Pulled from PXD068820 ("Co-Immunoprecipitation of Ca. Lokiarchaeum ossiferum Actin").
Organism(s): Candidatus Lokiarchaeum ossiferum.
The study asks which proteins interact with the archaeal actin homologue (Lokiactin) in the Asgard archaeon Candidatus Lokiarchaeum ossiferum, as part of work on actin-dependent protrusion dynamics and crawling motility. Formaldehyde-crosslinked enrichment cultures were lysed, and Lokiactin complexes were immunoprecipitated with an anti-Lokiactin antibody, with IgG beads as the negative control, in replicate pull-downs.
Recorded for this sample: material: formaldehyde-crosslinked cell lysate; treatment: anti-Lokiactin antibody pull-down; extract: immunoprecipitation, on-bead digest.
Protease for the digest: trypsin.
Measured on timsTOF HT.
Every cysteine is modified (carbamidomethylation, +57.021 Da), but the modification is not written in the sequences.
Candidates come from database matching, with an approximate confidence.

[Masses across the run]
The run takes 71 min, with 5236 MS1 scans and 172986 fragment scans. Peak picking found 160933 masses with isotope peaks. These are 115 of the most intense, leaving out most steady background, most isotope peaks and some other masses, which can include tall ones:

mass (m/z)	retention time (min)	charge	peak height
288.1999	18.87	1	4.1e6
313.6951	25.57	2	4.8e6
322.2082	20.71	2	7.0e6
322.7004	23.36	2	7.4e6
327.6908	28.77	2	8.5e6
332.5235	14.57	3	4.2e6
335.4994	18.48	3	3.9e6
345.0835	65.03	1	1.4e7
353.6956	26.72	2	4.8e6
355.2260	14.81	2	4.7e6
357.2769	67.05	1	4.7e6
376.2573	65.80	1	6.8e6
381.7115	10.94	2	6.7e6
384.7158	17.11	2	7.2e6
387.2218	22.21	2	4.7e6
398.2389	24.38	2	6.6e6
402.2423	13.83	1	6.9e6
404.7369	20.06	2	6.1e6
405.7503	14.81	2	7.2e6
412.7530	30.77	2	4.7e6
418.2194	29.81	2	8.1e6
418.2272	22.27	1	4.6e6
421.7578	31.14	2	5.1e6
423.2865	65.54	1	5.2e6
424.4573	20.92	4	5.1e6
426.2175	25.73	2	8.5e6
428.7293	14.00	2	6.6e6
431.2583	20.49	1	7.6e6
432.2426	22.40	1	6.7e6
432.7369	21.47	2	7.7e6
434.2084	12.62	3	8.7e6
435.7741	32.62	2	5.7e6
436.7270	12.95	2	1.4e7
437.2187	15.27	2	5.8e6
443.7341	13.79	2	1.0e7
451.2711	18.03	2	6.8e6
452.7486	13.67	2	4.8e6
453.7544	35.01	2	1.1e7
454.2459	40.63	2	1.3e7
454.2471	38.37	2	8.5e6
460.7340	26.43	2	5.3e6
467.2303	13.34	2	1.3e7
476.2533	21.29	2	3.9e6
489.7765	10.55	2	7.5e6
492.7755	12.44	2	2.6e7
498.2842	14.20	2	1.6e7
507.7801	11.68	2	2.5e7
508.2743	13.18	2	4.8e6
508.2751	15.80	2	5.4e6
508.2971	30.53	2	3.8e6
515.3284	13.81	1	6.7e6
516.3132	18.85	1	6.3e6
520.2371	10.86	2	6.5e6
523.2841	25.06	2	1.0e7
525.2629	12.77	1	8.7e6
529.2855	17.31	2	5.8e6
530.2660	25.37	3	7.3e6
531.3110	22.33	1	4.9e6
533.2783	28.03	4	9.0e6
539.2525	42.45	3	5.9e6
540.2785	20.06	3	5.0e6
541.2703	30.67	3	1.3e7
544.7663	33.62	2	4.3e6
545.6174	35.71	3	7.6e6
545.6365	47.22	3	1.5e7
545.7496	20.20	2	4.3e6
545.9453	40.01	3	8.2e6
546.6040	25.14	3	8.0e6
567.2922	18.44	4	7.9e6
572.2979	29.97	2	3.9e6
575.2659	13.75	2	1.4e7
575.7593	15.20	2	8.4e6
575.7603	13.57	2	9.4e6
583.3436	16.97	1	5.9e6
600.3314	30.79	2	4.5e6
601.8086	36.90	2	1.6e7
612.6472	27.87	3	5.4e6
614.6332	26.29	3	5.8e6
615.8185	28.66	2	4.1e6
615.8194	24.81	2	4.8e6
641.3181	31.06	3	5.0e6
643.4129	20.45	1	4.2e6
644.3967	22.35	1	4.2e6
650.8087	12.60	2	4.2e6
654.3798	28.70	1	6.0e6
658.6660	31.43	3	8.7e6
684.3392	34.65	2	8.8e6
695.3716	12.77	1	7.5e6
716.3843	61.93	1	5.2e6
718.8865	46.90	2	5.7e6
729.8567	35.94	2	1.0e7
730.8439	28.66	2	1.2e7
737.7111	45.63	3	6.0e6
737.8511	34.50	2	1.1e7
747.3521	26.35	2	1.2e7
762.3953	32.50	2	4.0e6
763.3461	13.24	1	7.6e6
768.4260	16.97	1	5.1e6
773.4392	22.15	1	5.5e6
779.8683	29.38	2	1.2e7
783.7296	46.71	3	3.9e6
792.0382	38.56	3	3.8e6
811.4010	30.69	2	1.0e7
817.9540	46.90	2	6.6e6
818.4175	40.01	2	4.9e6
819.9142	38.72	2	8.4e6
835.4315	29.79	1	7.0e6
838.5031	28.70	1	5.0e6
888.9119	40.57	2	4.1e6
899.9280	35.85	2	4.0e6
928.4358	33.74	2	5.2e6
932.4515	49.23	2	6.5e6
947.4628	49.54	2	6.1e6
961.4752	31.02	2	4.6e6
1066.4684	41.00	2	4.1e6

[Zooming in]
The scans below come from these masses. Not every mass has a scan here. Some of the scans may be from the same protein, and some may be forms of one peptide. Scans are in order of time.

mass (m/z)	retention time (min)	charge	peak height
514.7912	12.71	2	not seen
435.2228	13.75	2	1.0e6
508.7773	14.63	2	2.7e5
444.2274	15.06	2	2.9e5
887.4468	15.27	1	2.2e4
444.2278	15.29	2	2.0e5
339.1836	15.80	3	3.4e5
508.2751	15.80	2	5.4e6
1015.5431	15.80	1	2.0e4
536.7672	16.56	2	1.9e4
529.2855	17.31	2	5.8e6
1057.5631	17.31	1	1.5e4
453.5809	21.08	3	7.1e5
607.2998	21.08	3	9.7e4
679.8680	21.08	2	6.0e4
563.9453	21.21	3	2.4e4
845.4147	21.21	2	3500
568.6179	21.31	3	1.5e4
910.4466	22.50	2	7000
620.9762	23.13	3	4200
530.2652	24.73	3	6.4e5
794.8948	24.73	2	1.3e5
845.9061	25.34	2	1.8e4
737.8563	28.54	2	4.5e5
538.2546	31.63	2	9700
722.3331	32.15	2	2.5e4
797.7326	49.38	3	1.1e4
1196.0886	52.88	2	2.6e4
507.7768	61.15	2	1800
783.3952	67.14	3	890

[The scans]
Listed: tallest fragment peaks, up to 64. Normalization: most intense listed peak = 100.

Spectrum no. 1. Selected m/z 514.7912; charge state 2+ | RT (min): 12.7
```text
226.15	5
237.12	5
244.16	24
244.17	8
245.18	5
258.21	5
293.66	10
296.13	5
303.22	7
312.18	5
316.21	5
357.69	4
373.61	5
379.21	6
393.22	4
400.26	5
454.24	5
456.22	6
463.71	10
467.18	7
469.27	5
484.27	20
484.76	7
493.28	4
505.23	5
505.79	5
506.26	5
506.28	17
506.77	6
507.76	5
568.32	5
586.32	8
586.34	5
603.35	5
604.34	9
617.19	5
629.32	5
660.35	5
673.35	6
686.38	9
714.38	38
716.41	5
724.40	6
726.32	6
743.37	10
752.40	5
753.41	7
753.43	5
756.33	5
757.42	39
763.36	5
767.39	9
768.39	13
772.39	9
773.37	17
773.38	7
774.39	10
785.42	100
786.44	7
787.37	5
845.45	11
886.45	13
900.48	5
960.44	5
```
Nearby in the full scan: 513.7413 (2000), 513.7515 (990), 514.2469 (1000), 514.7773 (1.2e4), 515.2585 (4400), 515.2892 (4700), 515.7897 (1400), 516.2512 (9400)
What each peak is:
244.16,y2
773.38,y7
886.45,y8
586.32,b5
714.38,b6
357.69,b6^2
785.42,b7
393.22,b7^2
568.32,b5-H2O
767.39,b7-H2O
768.39,b7-NH3
686.38,a6
757.42,a7
505.79,precursor-H2O^2
506.28,precursor-NH3^2
Proposed sequence: K[+14.0157]LNESQAPK
Confidence in the match: moderate, 75%
Lower-ranked matches: KLNE[+14.0157]SQAPK (very low, 15%)
These differ only in where the modification sits.
Protein: Immunoglobulin G-binding protein A (spa, P38507, Staphylococcus aureus), a common contaminant

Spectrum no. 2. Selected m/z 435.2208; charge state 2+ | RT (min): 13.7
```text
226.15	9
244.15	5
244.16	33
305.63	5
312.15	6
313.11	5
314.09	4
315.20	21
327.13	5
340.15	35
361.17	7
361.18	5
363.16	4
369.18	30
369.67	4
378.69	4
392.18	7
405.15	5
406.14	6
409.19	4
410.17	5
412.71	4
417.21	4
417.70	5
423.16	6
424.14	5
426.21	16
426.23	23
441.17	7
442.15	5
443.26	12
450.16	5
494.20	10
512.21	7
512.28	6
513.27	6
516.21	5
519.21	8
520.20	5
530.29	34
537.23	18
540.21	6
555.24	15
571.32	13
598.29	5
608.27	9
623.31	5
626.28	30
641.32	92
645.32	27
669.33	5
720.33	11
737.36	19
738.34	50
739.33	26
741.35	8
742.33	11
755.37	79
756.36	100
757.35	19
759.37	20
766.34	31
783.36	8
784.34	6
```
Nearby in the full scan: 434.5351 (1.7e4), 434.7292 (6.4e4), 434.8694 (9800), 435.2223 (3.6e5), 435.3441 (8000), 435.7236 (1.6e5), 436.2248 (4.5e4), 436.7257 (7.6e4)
What each peak is: nothing assigned
Proposed sequence: unassigned

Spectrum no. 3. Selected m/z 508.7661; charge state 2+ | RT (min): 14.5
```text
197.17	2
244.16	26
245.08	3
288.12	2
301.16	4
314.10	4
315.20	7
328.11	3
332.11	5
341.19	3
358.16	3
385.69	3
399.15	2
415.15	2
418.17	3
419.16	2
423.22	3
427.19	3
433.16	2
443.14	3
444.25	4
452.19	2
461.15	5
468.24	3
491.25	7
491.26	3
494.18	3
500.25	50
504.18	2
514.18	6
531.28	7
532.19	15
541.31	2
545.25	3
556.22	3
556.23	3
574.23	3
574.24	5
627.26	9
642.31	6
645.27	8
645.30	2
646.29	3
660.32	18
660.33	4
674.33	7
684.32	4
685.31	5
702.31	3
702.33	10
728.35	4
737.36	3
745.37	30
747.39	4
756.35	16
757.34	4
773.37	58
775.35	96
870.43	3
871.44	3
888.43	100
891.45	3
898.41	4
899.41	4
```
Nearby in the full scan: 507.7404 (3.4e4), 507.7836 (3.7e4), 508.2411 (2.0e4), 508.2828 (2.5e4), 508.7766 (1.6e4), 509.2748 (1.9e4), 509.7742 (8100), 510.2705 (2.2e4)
What each peak is:
244.16,y2
315.20,y3
444.25,y4
531.28,y5
660.32,y6
775.35,y7
888.43,y8
702.33,b6
773.37,b7
870.43,b8
642.31,y6-H2O
757.34,y7-H2O
468.24,b4-H2O
684.32,b6-H2O
685.31,b6-NH3
756.35,b7-NH3
674.33,a6
745.37,a7
500.25,precursor-NH3^2
314.10,internal N[+0.9840]ES-H2O
332.11,internal N[+0.9840]ES
358.16,internal LN[+0.9840]E
461.15,internal N[+0.9840]ESQ[+0.9840]
871.44,b8 13C
Proposed sequence: KLN[+0.9840]ESQ[+0.9840]APK
Confidence in the match: very high, 99%
Lower-ranked matches: nothing close
Protein: Immunoglobulin G-binding protein A (spa, P38507, Staphylococcus aureus), a common contaminant

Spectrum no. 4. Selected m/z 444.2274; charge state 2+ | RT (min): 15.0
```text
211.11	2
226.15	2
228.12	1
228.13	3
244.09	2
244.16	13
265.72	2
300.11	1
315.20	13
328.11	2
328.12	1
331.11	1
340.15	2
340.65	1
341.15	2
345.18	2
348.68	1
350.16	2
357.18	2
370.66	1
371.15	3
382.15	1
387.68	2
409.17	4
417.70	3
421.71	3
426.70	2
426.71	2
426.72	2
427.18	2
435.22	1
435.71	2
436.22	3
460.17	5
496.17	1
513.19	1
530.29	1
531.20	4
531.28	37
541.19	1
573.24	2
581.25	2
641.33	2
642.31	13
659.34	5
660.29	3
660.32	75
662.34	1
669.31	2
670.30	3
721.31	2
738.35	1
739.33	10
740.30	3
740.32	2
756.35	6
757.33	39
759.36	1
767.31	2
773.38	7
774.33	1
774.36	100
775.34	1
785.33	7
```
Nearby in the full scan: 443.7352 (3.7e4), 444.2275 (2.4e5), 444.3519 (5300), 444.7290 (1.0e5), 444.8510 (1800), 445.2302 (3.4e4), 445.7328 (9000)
Against scan 3, this peptide measures about 129.08 Da lighter. Shared peaks include scan 3's y2, y3, y5 and y6. Shifted by that mass: that scan's b6 to 573.24 (b5 here).
What each peak is:
244.16,y2
315.20,y3
531.28,y5
660.32,y6
774.36,y7
387.68,y7^2
228.13,b2
357.18,b3
573.24,b5
226.15,y2-H2O
642.31,y6-H2O
756.35,y7-H2O
757.33,y7-NH3
211.11,b2-NH3
340.15,b3-NH3
427.18,b4-NH3
435.22,precursor-H2O^2
435.71,precursor-NH3^2
244.09,internal NE
460.17,internal NESQ[+0.9840]
Proposed sequence: LNESQ[+0.9840]APK
Confidence in the match: high, 95%
Lower-ranked matches: nothing close
Protein: Immunoglobulin G-binding protein A (spa, P38507, Staphylococcus aureus), a common contaminant

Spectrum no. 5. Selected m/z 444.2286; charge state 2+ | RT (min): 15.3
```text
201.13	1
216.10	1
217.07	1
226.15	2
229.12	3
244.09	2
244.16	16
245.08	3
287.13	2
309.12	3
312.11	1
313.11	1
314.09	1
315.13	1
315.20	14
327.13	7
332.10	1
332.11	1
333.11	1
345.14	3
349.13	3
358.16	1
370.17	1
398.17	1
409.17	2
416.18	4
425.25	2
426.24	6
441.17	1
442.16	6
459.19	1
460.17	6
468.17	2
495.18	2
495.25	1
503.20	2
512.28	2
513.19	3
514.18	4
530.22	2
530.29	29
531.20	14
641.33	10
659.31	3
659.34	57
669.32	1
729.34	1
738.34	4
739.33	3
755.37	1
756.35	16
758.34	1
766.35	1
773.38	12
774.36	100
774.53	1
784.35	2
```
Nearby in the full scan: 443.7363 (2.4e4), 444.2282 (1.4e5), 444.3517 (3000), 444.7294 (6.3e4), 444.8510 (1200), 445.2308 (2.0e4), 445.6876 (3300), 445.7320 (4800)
Same precursor as scan 4 and at about the same time. A modification may sit on another residue here, which would move the fragments between the two sites. The peaks in common include scan 4's y2, y3 and y7.
What each peak is:
244.16,y2
315.20,y3
530.29,y5
659.34,y6
774.36,y7
229.12,b2
358.16,b3
425.25,y4-H2O
426.24,y4-NH3
512.28,y5-H2O
641.33,y6-H2O
756.35,y7-H2O
201.13,a2
216.10,internal SQ
245.08,internal N[+0.9840]E
287.13,internal SQA
327.13,internal ESQ-H2O
345.14,internal ESQ
416.18,internal ESQA
460.17,internal N[+0.9840]ESQ
Proposed sequence: LN[+0.9840]ESQAPK
Confidence in the match: high, 95%
Lower-ranked matches: nothing close
Protein: Immunoglobulin G-binding protein A (spa, P38507, Staphylococcus aureus), a common contaminant

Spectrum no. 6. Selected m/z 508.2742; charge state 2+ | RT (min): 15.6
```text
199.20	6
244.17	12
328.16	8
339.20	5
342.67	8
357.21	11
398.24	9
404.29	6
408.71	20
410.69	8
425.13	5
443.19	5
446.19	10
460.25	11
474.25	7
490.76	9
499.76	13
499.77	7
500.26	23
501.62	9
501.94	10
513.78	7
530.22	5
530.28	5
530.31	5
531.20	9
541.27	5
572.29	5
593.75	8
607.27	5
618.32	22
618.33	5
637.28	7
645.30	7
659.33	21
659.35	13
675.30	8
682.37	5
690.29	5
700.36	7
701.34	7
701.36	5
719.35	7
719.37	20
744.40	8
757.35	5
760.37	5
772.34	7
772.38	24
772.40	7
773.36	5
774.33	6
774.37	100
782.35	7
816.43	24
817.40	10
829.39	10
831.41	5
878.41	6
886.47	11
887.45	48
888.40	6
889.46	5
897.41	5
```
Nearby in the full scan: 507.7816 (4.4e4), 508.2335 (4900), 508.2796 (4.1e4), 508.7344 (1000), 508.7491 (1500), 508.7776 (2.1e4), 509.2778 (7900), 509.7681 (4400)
Against scan 3, the neutral mass is about 0.98 Da lighter. Shared peaks include that scan's y2. Shifted by that mass: that scan's b6 to 701.34, b7 to 772.38, y5 to 530.28, y6 to 659.33, y7 to 774.37.
What each peak is:
244.17,y2
530.28,y5
659.33,y6
774.37,y7
887.45,y8
357.21,b3
701.34,b6
772.38,b7
339.20,b3-H2O
499.76,precursor-NH3^2
Proposed sequence: KLN[+0.9840]ESQAPK
Confidence in the match: very high, 99%
Lower-ranked matches: nothing close
Protein: Immunoglobulin G-binding protein A (spa, P38507, Staphylococcus aureus), a common contaminant

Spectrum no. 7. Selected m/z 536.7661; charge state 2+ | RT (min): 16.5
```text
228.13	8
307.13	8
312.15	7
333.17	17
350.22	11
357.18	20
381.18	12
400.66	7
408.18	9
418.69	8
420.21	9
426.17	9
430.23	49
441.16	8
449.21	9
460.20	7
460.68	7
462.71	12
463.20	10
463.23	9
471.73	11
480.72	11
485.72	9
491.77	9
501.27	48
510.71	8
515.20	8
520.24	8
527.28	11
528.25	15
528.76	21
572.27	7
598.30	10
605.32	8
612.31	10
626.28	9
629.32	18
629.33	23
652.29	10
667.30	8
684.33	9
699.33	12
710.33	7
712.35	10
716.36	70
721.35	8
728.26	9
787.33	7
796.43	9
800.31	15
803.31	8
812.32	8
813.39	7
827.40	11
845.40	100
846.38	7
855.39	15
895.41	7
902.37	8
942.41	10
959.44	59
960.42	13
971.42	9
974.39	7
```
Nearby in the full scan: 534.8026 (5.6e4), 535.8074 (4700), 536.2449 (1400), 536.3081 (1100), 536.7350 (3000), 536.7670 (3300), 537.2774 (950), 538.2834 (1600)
Relative to scan 4, this peptide measures about 185.08 Da heavier. Recurring here: scan 4's b3. Shifted by that mass: that scan's y5 to 716.36 (y7 here), y6 to 845.40 (y8 here), y7 to 959.44 (y9 here).
What each peak is:
333.17,y3
430.23,y4
501.27,y5
629.33,y6
716.36,y7
845.40,y8
959.44,y9
357.18,b3
572.27,b5
699.33,y7-NH3
827.40,y8-H2O
942.41,y9-NH3
626.28,b6-NH3
528.25,precursor-NH3^2
Proposed sequence: LNESQAPKAD
Confidence in the match: very high, 99%
Lower-ranked matches: nothing close
Protein: Immunoglobulin G-binding protein A (spa, P38507, Staphylococcus aureus), a common contaminant

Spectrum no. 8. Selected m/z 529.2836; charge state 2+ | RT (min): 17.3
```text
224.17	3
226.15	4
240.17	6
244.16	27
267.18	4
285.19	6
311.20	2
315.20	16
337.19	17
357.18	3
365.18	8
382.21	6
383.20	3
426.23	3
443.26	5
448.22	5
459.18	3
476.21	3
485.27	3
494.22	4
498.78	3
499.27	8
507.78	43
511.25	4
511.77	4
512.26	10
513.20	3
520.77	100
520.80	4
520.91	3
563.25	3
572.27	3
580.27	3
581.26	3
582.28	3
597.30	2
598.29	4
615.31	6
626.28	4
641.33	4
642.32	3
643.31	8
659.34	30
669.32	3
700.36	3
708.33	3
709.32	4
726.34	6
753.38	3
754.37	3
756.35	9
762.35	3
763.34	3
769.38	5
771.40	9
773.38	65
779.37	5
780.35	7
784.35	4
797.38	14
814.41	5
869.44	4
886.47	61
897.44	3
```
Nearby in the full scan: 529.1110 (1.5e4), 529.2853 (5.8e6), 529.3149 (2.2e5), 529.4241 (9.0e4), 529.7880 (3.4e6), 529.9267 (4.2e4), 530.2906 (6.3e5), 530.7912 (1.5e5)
Relative to scan 3, the neutral mass is about 41.03 Da heavier. Recurring here: that scan's y2 and y3. Shifted by that mass: that scan's b7 to 814.41.
What each peak is:
244.16,y2
315.20,y3
443.26,y4
659.34,y6
773.38,y7
886.47,y8
285.19,b2
615.31,b5
814.41,b7
426.23,y4-NH3
641.33,y6-H2O
756.35,y7-NH3
869.44,y8-NH3
267.18,b2-H2O
382.21,b3-NH3
511.25,b4-NH3
597.30,b5-H2O
598.29,b5-NH3
726.34,b6-NH3
797.38,b7-NH3
520.77,precursor-NH3^2
357.18,internal LNE
459.18,internal NESQ
Proposed sequence: [+43.0058]-KLNESQAPK
Confidence in the match: high, 85%
Lower-ranked matches: nothing close
Protein: Immunoglobulin G-binding protein A (spa, P38507, Staphylococcus aureus), a common contaminant

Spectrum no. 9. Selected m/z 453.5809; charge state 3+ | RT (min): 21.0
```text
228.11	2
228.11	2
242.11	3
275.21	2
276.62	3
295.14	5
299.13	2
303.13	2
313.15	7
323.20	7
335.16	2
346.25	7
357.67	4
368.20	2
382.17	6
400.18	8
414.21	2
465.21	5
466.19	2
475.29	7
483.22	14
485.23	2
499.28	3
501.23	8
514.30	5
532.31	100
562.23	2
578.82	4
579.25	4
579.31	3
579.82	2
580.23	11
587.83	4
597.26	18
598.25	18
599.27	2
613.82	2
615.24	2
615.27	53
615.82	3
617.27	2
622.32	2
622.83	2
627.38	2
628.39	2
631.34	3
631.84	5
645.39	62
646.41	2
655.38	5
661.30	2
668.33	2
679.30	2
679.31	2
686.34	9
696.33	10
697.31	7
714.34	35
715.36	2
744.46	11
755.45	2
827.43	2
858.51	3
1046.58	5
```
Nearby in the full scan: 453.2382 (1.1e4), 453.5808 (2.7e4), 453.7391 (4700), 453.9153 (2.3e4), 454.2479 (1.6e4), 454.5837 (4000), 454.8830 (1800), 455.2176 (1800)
What each peak is:
275.21,y2
346.25,y3
475.29,y4
532.31,y5
645.39,y6
323.20,y6^2
744.46,y7
858.51,y8
1046.58,y10
587.83,y11^2
631.34,y12^2
313.15,b3
400.18,b4
501.23,b5
615.27,b6
714.34,b7
827.43,b8
514.30,y5-H2O
627.38,y6-H2O
578.82,y11-H2O^2
579.31,y11-NH3^2
622.83,y12-NH3^2
295.14,b3-H2O
382.17,b4-H2O
483.22,b5-H2O
597.26,b6-H2O
598.25,b6-NH3
696.33,b7-H2O
697.31,b7-NH3
686.34,a7
303.13,internal SQS
Proposed sequence: PSQSTNVLGEAKK
Confidence in the match: very high, 99%
Lower-ranked matches: nothing close
Protein: Immunoglobulin G-binding protein A (spa, P38507, Staphylococcus aureus), a common contaminant

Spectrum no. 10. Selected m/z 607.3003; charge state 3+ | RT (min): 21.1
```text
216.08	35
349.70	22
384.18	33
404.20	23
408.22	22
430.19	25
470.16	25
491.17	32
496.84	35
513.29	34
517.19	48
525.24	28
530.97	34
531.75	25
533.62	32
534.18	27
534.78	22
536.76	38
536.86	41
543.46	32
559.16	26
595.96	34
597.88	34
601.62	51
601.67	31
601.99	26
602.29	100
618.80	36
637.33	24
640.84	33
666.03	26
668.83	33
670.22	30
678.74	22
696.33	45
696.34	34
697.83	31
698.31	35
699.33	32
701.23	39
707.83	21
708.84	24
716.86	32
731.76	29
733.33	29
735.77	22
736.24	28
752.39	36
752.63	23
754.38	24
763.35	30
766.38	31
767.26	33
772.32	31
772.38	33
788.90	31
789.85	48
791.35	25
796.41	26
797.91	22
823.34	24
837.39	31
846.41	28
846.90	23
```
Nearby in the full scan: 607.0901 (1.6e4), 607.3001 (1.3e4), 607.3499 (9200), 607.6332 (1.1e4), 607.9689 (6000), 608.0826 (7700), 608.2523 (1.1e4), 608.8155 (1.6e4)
What each peak is: nothing assigned
Proposed sequence: not identified

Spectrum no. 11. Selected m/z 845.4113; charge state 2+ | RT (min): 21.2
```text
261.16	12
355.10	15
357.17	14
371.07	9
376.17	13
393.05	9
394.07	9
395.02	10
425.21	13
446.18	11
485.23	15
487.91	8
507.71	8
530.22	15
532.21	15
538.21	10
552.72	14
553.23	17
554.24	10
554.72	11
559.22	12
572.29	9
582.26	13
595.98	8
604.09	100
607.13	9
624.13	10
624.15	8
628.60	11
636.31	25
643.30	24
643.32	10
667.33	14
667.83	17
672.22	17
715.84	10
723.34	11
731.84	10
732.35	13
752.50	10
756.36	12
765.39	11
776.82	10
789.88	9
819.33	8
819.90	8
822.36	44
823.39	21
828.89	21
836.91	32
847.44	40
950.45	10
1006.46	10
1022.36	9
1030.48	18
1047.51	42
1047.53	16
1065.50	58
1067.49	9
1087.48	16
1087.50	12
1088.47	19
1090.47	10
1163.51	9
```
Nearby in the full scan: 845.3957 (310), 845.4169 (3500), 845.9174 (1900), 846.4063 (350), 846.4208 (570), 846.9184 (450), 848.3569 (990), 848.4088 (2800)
Compared with scan 7, the neutral mass is about 617.29 Da heavier. Shared peaks include that scan's b3. Moved by the same mass: scan 7's y3 to 950.45 (y8 here), y4 to 1047.53 (y9 here).
What each peak is:
261.16,y2
636.31,y5
822.36,y7
950.45,y8
1047.53,y9
667.33,y12^2
731.84,y13^2
357.17,b3
643.30,b6
1030.48,y9-NH3
723.34,b7-NH3
836.91,precursor-NH3^2
667.83,y12^2 13C
732.35,y13^2 13C
Proposed sequence: LNESQAPKADNNFNK
Confidence in the match: very high, 99%
Lower-ranked matches: nothing close
Protein: Immunoglobulin G-binding protein A (spa, P38507, Staphylococcus aureus), a common contaminant

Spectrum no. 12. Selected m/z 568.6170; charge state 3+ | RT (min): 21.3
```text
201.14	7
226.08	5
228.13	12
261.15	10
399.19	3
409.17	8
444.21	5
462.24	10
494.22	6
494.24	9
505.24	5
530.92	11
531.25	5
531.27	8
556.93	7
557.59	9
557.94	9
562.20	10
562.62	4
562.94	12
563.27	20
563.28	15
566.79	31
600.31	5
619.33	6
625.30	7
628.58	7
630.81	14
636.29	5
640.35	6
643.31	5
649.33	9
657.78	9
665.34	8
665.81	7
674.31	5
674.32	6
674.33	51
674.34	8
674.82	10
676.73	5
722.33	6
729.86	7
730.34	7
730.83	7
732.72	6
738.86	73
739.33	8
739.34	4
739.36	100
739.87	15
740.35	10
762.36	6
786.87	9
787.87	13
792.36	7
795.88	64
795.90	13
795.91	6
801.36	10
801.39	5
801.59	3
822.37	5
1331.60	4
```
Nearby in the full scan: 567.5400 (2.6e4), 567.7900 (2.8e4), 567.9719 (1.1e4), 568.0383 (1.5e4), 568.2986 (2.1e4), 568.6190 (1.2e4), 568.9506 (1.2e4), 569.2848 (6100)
Against scan 11, this peptide measures about 14.02 Da heavier. The peaks in common include that scan's b6, y2 and y7. Shifted by that mass, divided by the ion's charge: that scan's y12^2 to 674.33, y13^2 to 738.86.
What each peak is:
261.15,y2
822.37,y7
531.27,y9^2
566.79,y10^2
630.81,y11^2
674.33,y12^2
738.86,y13^2
795.88,y14^2
530.92,y14^3
228.13,b2
444.21,b4
643.31,b6
740.35,b7
505.24,y4-NH3
665.34,y12-H2O^2
665.81,y12-NH3^2
729.86,y13-H2O^2
730.34,y13-NH3^2
786.87,y14-H2O^2
625.30,b6-H2O
562.62,precursor-H2O^3
562.94,precursor-NH3^3
563.27,precursor-NH3^3 13C
730.83,y13-NH3^2 13C
739.36,y13^2 13C
Proposed sequence: LNESQAPK[+14.0157]ADNNFNK
Confidence in the match: high, 85%
Lower-ranked matches: nothing close
Protein: Immunoglobulin G-binding protein A (spa, P38507, Staphylococcus aureus), a common contaminant

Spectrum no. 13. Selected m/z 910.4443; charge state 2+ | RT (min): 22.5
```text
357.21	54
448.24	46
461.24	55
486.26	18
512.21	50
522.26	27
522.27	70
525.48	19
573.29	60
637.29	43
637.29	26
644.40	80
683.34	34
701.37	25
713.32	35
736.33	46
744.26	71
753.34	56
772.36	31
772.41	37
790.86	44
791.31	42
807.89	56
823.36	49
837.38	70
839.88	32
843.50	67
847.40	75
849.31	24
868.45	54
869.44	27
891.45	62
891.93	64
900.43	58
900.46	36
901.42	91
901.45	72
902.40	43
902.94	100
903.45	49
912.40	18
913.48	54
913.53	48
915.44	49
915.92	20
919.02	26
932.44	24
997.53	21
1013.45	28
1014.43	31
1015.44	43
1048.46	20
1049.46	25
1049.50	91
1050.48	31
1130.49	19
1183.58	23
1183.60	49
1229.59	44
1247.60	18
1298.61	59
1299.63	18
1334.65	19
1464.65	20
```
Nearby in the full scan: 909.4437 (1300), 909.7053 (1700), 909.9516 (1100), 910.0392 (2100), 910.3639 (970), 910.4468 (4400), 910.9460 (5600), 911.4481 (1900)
What each peak is:
522.27,y4
637.29,y5
823.36,y7
1247.60,y11
357.21,b3
486.26,b4
573.29,b5
869.44,b8
997.53,b9
1183.60,b11
1229.59,y11-H2O
683.34,b6-H2O
Proposed sequence: KLN[+0.9840]ESQAPKADN[+0.9840]NFNK
Confidence in the match: moderate, 80%
Lower-ranked matches: KLN[+0.9840]ESQAPKADNNFN[+0.9840]K (very low, 10%)
These differ only in where the modification sits.
Protein: Immunoglobulin G-binding protein A (spa, P38507, Staphylococcus aureus), a common contaminant

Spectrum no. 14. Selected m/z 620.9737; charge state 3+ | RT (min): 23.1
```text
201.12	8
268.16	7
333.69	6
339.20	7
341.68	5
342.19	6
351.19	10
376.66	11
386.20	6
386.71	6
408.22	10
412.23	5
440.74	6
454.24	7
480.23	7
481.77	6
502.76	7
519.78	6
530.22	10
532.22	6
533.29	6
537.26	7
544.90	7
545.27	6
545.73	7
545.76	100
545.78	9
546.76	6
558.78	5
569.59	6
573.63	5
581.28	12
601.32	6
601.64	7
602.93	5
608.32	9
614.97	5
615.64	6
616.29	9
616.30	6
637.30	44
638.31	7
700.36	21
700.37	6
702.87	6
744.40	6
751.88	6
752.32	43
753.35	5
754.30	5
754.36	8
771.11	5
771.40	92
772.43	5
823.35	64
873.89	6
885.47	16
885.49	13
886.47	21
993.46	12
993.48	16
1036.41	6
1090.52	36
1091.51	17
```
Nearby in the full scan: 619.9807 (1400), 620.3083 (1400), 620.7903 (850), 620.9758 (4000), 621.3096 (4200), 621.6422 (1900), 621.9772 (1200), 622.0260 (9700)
What each peak is:
408.22,y3
993.48,y8
1090.52,y9
545.76,y9^2
581.28,y10^2
753.35,y13^2
700.36,b6
771.40,b7
386.20,b7^2
537.26,y9-NH3^2
339.20,b3-NH3
341.68,b6-H2O^2
754.36,b7-NH3
614.97,precursor-H2O^3
Proposed sequence: KLNESQAPK[+43.0058]ADNNFNK
Confidence in the match: very low, 25%
Lower-ranked matches: KLNESQAPKADNNFNK[+43.0058] (very low, 10%)
These differ only in where the modification sits.
Protein: Immunoglobulin G-binding protein A (spa, P38507, Staphylococcus aureus), a common contaminant, if the peptide is right

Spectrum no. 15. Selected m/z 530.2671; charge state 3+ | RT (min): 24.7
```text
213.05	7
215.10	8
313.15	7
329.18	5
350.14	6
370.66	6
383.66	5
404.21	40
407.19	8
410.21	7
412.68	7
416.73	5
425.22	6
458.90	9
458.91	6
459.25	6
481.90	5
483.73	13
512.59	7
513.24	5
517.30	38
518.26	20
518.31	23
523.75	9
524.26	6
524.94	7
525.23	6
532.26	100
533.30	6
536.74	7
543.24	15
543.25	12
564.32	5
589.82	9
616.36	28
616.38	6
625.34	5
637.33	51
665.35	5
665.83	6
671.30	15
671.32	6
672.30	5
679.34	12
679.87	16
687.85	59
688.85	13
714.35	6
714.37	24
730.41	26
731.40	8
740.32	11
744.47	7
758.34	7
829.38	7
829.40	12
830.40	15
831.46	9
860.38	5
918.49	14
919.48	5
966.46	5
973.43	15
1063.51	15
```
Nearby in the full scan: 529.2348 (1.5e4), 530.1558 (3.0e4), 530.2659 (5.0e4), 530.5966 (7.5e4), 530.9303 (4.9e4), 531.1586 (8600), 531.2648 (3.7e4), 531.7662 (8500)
What each peak is:
404.21,y4
517.30,y5
616.36,y6
730.41,y7
831.46,y8
918.49,y9
543.24,b5
671.30,b6
758.34,b7
973.43,b9
536.74,b10^2
329.18,y3-H2O
525.23,b5-H2O
740.32,b7-H2O
370.66,b7-H2O^2
524.26,precursor-H2O^3
313.15,internal PSQ
Proposed sequence: KDDPSQSTNVLGEAK
Confidence in the match: very high, 99%
Lower-ranked matches: nothing close
Protein: Immunoglobulin G-binding protein A (spa, P38507, Staphylococcus aureus), a common contaminant

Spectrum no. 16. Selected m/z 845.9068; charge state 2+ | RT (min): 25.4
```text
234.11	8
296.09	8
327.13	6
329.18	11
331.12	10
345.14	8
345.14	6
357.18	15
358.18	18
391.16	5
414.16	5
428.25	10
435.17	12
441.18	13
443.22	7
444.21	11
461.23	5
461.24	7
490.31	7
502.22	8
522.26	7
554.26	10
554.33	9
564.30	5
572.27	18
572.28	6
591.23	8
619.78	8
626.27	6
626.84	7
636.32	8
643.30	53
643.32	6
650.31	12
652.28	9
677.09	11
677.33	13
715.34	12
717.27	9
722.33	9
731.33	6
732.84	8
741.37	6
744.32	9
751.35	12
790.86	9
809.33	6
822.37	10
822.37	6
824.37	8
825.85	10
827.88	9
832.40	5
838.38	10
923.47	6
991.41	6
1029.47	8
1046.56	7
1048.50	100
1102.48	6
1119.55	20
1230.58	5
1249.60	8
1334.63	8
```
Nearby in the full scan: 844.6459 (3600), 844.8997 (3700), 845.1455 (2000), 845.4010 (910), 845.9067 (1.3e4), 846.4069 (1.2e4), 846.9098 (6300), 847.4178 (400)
What each peak is: nothing assigned
Proposed sequence: unidentified

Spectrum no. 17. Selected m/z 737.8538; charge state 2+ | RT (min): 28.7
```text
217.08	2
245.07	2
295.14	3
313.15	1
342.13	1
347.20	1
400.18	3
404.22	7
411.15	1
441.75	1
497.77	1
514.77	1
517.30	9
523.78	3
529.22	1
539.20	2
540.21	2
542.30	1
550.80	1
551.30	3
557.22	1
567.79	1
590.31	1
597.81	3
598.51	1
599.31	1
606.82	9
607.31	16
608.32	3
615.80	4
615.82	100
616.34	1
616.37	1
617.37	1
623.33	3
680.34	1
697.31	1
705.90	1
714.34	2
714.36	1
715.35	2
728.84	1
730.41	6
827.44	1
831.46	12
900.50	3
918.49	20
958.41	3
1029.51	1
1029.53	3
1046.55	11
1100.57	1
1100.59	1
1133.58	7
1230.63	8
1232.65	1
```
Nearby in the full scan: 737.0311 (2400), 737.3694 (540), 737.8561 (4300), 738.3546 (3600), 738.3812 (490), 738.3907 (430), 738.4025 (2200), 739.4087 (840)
What each peak is: nothing assigned
Proposed sequence: none found

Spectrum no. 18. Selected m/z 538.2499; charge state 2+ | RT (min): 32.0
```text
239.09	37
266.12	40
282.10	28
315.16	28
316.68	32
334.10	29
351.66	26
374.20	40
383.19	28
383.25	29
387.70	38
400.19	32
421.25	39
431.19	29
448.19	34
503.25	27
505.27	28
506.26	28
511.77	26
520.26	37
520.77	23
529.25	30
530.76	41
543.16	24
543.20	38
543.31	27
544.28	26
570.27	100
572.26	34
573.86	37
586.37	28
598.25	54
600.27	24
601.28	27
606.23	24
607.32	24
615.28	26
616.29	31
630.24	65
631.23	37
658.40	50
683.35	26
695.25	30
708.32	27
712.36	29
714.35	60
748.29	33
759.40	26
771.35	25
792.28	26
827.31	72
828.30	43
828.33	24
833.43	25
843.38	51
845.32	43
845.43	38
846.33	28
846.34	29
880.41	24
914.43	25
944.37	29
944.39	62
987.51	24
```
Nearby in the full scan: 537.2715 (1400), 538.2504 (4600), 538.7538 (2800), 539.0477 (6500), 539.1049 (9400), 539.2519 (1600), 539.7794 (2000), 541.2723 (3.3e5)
What each peak is:
845.43,y8
543.20,b5
845.32,b8
944.39,b9
827.31,b8-H2O
Proposed sequence: DDPSQSTNVL
Confidence in the match: high, 85%
Lower-ranked matches: nothing close
Protein: Immunoglobulin G-binding protein A (spa, P38507, Staphylococcus aureus), a common contaminant

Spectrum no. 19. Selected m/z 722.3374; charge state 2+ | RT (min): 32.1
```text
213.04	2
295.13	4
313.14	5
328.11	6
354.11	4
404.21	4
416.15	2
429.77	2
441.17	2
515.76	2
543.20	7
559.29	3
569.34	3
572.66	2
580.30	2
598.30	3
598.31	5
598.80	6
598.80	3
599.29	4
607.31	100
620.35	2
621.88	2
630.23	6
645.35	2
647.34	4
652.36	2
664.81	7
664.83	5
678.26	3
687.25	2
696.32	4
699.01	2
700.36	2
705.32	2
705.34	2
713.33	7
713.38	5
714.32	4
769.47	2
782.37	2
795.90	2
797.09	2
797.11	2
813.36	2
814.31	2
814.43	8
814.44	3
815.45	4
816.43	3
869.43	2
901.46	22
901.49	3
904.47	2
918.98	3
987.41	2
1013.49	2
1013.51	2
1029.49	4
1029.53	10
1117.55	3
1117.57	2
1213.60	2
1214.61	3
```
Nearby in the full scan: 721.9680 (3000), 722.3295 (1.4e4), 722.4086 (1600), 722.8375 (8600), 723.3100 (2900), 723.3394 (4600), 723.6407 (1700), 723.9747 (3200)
What each peak is:
404.21,y4
713.38,y7
814.43,y8
901.46,y9
1029.53,y10
1213.60,y12
607.31,y12^2
664.83,y13^2
328.11,b3
543.20,b5
630.23,b6
598.30,y12-H2O^2
598.80,y12-NH3^2
713.33,precursor-H2O^2
1214.61,y12 13C
Proposed sequence: DDPSQSTN[-17.0265]VLGEAK
Confidence in the match: moderate, 70%
Lower-ranked matches: nothing close
Protein: Immunoglobulin G-binding protein A (spa, P38507, Staphylococcus aureus), a common contaminant, if the peptide is right

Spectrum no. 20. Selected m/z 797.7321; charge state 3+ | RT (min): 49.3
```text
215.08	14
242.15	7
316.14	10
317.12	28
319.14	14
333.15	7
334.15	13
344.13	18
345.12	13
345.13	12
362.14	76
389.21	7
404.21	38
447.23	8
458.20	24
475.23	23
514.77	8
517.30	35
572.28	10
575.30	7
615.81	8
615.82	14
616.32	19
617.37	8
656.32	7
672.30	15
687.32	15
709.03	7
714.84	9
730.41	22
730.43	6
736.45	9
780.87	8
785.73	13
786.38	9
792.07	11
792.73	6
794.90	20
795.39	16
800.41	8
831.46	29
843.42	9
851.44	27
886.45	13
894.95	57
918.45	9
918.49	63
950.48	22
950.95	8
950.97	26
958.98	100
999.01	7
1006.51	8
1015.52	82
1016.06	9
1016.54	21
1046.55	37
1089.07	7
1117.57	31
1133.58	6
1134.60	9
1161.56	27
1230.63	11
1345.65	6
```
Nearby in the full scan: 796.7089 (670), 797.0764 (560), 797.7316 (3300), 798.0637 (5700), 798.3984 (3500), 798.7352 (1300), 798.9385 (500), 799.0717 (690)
Compared with scan 15, the neutral mass is about 802.39 Da heavier. The peaks in common include scan 15's y4, y5, y7, y8 and y9. Shifted by that mass: that scan's b5 to 1345.65 (b12 here).
What each peak is:
404.21,y4
517.30,y5
730.41,y7
831.46,y8
918.49,y9
1046.55,y10
1133.58,y11
1230.63,y12
615.82,y12^2
794.90,y15^2
851.44,y16^2
894.95,y17^2
958.98,y18^2
1015.52,y19^2
1089.07,y20^2
1117.57,y21^2
215.08,b2
362.14,b3
475.23,b4
1161.56,b10
1345.65,b12
780.87,b14^2
514.77,y10-H2O^2
886.45,y17-NH3^2
950.48,y18-NH3^2
1006.51,y19-H2O^2
344.13,b3-H2O
345.12,b3-NH3
458.20,b4-NH3
672.30,b6-H2O
786.38,b7-NH3
572.28,b10-H2O^2
334.15,a3
447.23,a4
792.07,precursor-NH3^3
616.32,y12^2 13C
Proposed sequence: [+43.0058]-NGFIQSLKDDPSQSTNVLGEAK
Confidence in the match: low, 50%
Lower-ranked matches: nothing close
Protein: Immunoglobulin G-binding protein A (spa, P38507, Staphylococcus aureus), a common contaminant, if the peptide is right

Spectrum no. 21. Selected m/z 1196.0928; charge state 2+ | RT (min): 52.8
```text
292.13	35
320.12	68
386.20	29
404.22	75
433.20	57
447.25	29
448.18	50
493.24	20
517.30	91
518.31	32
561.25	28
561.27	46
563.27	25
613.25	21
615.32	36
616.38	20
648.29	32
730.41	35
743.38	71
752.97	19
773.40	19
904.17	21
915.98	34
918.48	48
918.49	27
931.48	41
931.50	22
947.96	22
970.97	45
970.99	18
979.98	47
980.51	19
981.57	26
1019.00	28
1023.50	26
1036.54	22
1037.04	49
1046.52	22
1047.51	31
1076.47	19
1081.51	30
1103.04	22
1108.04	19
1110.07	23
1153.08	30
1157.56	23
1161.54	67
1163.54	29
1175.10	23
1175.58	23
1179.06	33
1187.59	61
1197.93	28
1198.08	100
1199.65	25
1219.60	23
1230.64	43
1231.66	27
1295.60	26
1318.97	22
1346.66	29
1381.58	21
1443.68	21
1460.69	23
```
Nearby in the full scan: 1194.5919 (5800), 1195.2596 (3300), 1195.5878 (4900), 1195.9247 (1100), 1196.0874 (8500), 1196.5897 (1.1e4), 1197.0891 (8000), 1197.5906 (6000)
What each peak is:
404.22,y4
517.30,y5
616.38,y6
730.41,y7
918.49,y9
1230.64,y12
1460.69,y14
1037.04,y19^2
931.50,b8
1046.52,b9
1161.54,b10
386.20,y4-H2O
1443.68,y14-NH3
743.38,b7-NH3
1187.59,precursor-NH3^2
Proposed sequence: NGFIQSLK[+43.0058]DDPSQSTNVLGEAK
Confidence in the match: very low, 30%
Lower-ranked matches: nothing close
Protein: Immunoglobulin G-binding protein A (spa, P38507, Staphylococcus aureus), a common contaminant, if the peptide is right

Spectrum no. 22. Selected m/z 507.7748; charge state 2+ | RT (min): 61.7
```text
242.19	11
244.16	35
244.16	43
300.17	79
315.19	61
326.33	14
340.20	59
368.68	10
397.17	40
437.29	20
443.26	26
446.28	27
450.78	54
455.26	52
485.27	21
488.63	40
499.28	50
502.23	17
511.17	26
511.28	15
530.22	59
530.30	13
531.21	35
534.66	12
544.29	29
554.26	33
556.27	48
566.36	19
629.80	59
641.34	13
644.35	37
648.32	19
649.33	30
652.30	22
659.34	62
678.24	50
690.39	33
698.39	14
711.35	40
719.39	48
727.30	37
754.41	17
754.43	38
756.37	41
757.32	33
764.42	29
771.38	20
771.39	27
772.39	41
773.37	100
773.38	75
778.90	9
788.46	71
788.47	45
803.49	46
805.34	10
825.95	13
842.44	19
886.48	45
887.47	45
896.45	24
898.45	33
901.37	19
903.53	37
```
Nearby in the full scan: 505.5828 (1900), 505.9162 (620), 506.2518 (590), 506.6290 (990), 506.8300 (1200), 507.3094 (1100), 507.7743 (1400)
Relative to scan 6, the neutral mass is about 1.00 Da lighter. Shared peaks include scan 6's y2, y5 and y6. Shifted by that mass: that scan's b7 to 771.39, y7 to 773.38.
What each peak is:
244.16,y2
443.26,y4
530.30,y5
659.34,y6
773.38,y7
886.48,y8
242.19,b2
485.27,b4
771.39,b7
Proposed sequence: KLNESQAPK
Confidence in the match: high, 90%
Lower-ranked matches: nothing close
Protein: Immunoglobulin G-binding protein A (spa, P38507, Staphylococcus aureus), a common contaminant

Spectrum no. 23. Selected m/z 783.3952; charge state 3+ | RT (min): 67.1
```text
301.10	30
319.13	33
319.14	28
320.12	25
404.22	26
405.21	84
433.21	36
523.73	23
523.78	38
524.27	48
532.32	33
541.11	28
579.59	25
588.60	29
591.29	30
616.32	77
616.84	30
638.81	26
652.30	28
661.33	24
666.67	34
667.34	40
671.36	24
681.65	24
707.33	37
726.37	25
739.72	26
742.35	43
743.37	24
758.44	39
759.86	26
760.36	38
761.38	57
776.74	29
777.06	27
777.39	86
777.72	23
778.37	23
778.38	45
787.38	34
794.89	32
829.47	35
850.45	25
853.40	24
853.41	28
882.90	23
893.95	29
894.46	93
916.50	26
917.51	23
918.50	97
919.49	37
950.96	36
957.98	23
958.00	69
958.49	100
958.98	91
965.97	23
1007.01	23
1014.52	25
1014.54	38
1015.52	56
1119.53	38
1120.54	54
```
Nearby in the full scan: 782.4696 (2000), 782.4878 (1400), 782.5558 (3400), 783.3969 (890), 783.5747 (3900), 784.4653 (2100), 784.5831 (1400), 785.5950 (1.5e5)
What each peak is:
404.22,y4
918.50,y9
523.78,y10^2
794.89,y15^2
958.98,y18^2
1015.52,y19^2
726.37,y20^3
319.14,b3
1007.01,y19-NH3^2
743.37,b7-NH3
707.33,b13-NH3^2
777.39,precursor-H2O^3
777.72,precursor-NH3^3
Proposed sequence: NGFIQSLKDDPSQSTNVLGEAK
Confidence in the match: high, 90%
Lower-ranked matches: nothing close
Protein: Immunoglobulin G-binding protein A (spa, P38507, Staphylococcus aureus), a common contaminant

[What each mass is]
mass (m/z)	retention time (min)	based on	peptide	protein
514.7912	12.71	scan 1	K[+14.0157]LNESQAPK (site uncertain)	spa of Staphylococcus aureus, a contaminant
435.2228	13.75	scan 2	not assigned	-
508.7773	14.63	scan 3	KLN[+0.9840]ESQ[+0.9840]APK	spa of Staphylococcus aureus, a contaminant
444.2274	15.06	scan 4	LNESQ[+0.9840]APK	spa of Staphylococcus aureus, a contaminant
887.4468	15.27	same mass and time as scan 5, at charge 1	LN[+0.9840]ESQAPK	spa of Staphylococcus aureus, a contaminant
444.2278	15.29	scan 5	LN[+0.9840]ESQAPK	spa of Staphylococcus aureus, a contaminant
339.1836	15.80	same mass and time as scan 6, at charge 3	KLN[+0.9840]ESQAPK	spa of Staphylococcus aureus, a contaminant
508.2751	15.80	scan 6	KLN[+0.9840]ESQAPK	spa of Staphylococcus aureus, a contaminant
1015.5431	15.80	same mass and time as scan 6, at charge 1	KLN[+0.9840]ESQAPK	spa of Staphylococcus aureus, a contaminant
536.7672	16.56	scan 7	LNESQAPKAD	spa of Staphylococcus aureus, a contaminant
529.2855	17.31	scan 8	[+43.0058]-KLNESQAPK	spa of Staphylococcus aureus, a contaminant
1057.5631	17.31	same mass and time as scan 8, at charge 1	[+43.0058]-KLNESQAPK	spa of Staphylococcus aureus, a contaminant
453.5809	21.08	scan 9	PSQSTNVLGEAKK	spa of Staphylococcus aureus, a contaminant
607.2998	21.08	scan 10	not assigned	-
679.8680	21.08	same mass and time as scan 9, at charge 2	PSQSTNVLGEAKK	spa of Staphylococcus aureus, a contaminant
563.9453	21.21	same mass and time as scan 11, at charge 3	LNESQAPKADNNFNK	spa of Staphylococcus aureus, a contaminant
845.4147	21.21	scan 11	LNESQAPKADNNFNK	spa of Staphylococcus aureus, a contaminant
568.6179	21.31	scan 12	LNESQAPK[+14.0157]ADNNFNK	spa of Staphylococcus aureus, a contaminant
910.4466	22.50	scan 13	KLN[+0.9840]ESQAPKADN[+0.9840]NFNK (site uncertain)	spa of Staphylococcus aureus, a contaminant
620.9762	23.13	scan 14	KLNESQAPK[+43.0058]ADNNFNK (only a guess)	spa of Staphylococcus aureus, a contaminant, if the peptide is right
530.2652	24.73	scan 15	KDDPSQSTNVLGEAK	spa of Staphylococcus aureus, a contaminant
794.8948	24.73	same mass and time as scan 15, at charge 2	KDDPSQSTNVLGEAK	spa of Staphylococcus aureus, a contaminant
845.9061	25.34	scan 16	not assigned	-
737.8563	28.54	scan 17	not assigned	-
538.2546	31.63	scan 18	DDPSQSTNVL	spa of Staphylococcus aureus, a contaminant
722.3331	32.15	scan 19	DDPSQSTN[-17.0265]VLGEAK (uncertain)	spa of Staphylococcus aureus, a contaminant, if the peptide is right
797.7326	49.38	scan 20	[+43.0058]-NGFIQSLKDDPSQSTNVLGEAK (uncertain)	spa of Staphylococcus aureus, a contaminant, if the peptide is right
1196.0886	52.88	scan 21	NGFIQSLK[+43.0058]DDPSQSTNVLGEAK (only a guess)	spa of Staphylococcus aureus, a contaminant, if the peptide is right
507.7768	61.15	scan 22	KLNESQAPK	spa of Staphylococcus aureus, a contaminant
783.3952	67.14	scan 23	NGFIQSLKDDPSQSTNVLGEAK	spa of Staphylococcus aureus, a contaminant

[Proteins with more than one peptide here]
- Scans 1, 3, 4, 5, 6, 7, 8, 9, 11, 12, 13, 15, 18, 22 and 23: 9 peptides of Immunoglobulin G-binding protein A (spa, P38507, Staphylococcus aureus), a common contaminant. These scans cover residues 123-160 of its 508 residues. Scans 14, 19, 20 and 21 may belong here too.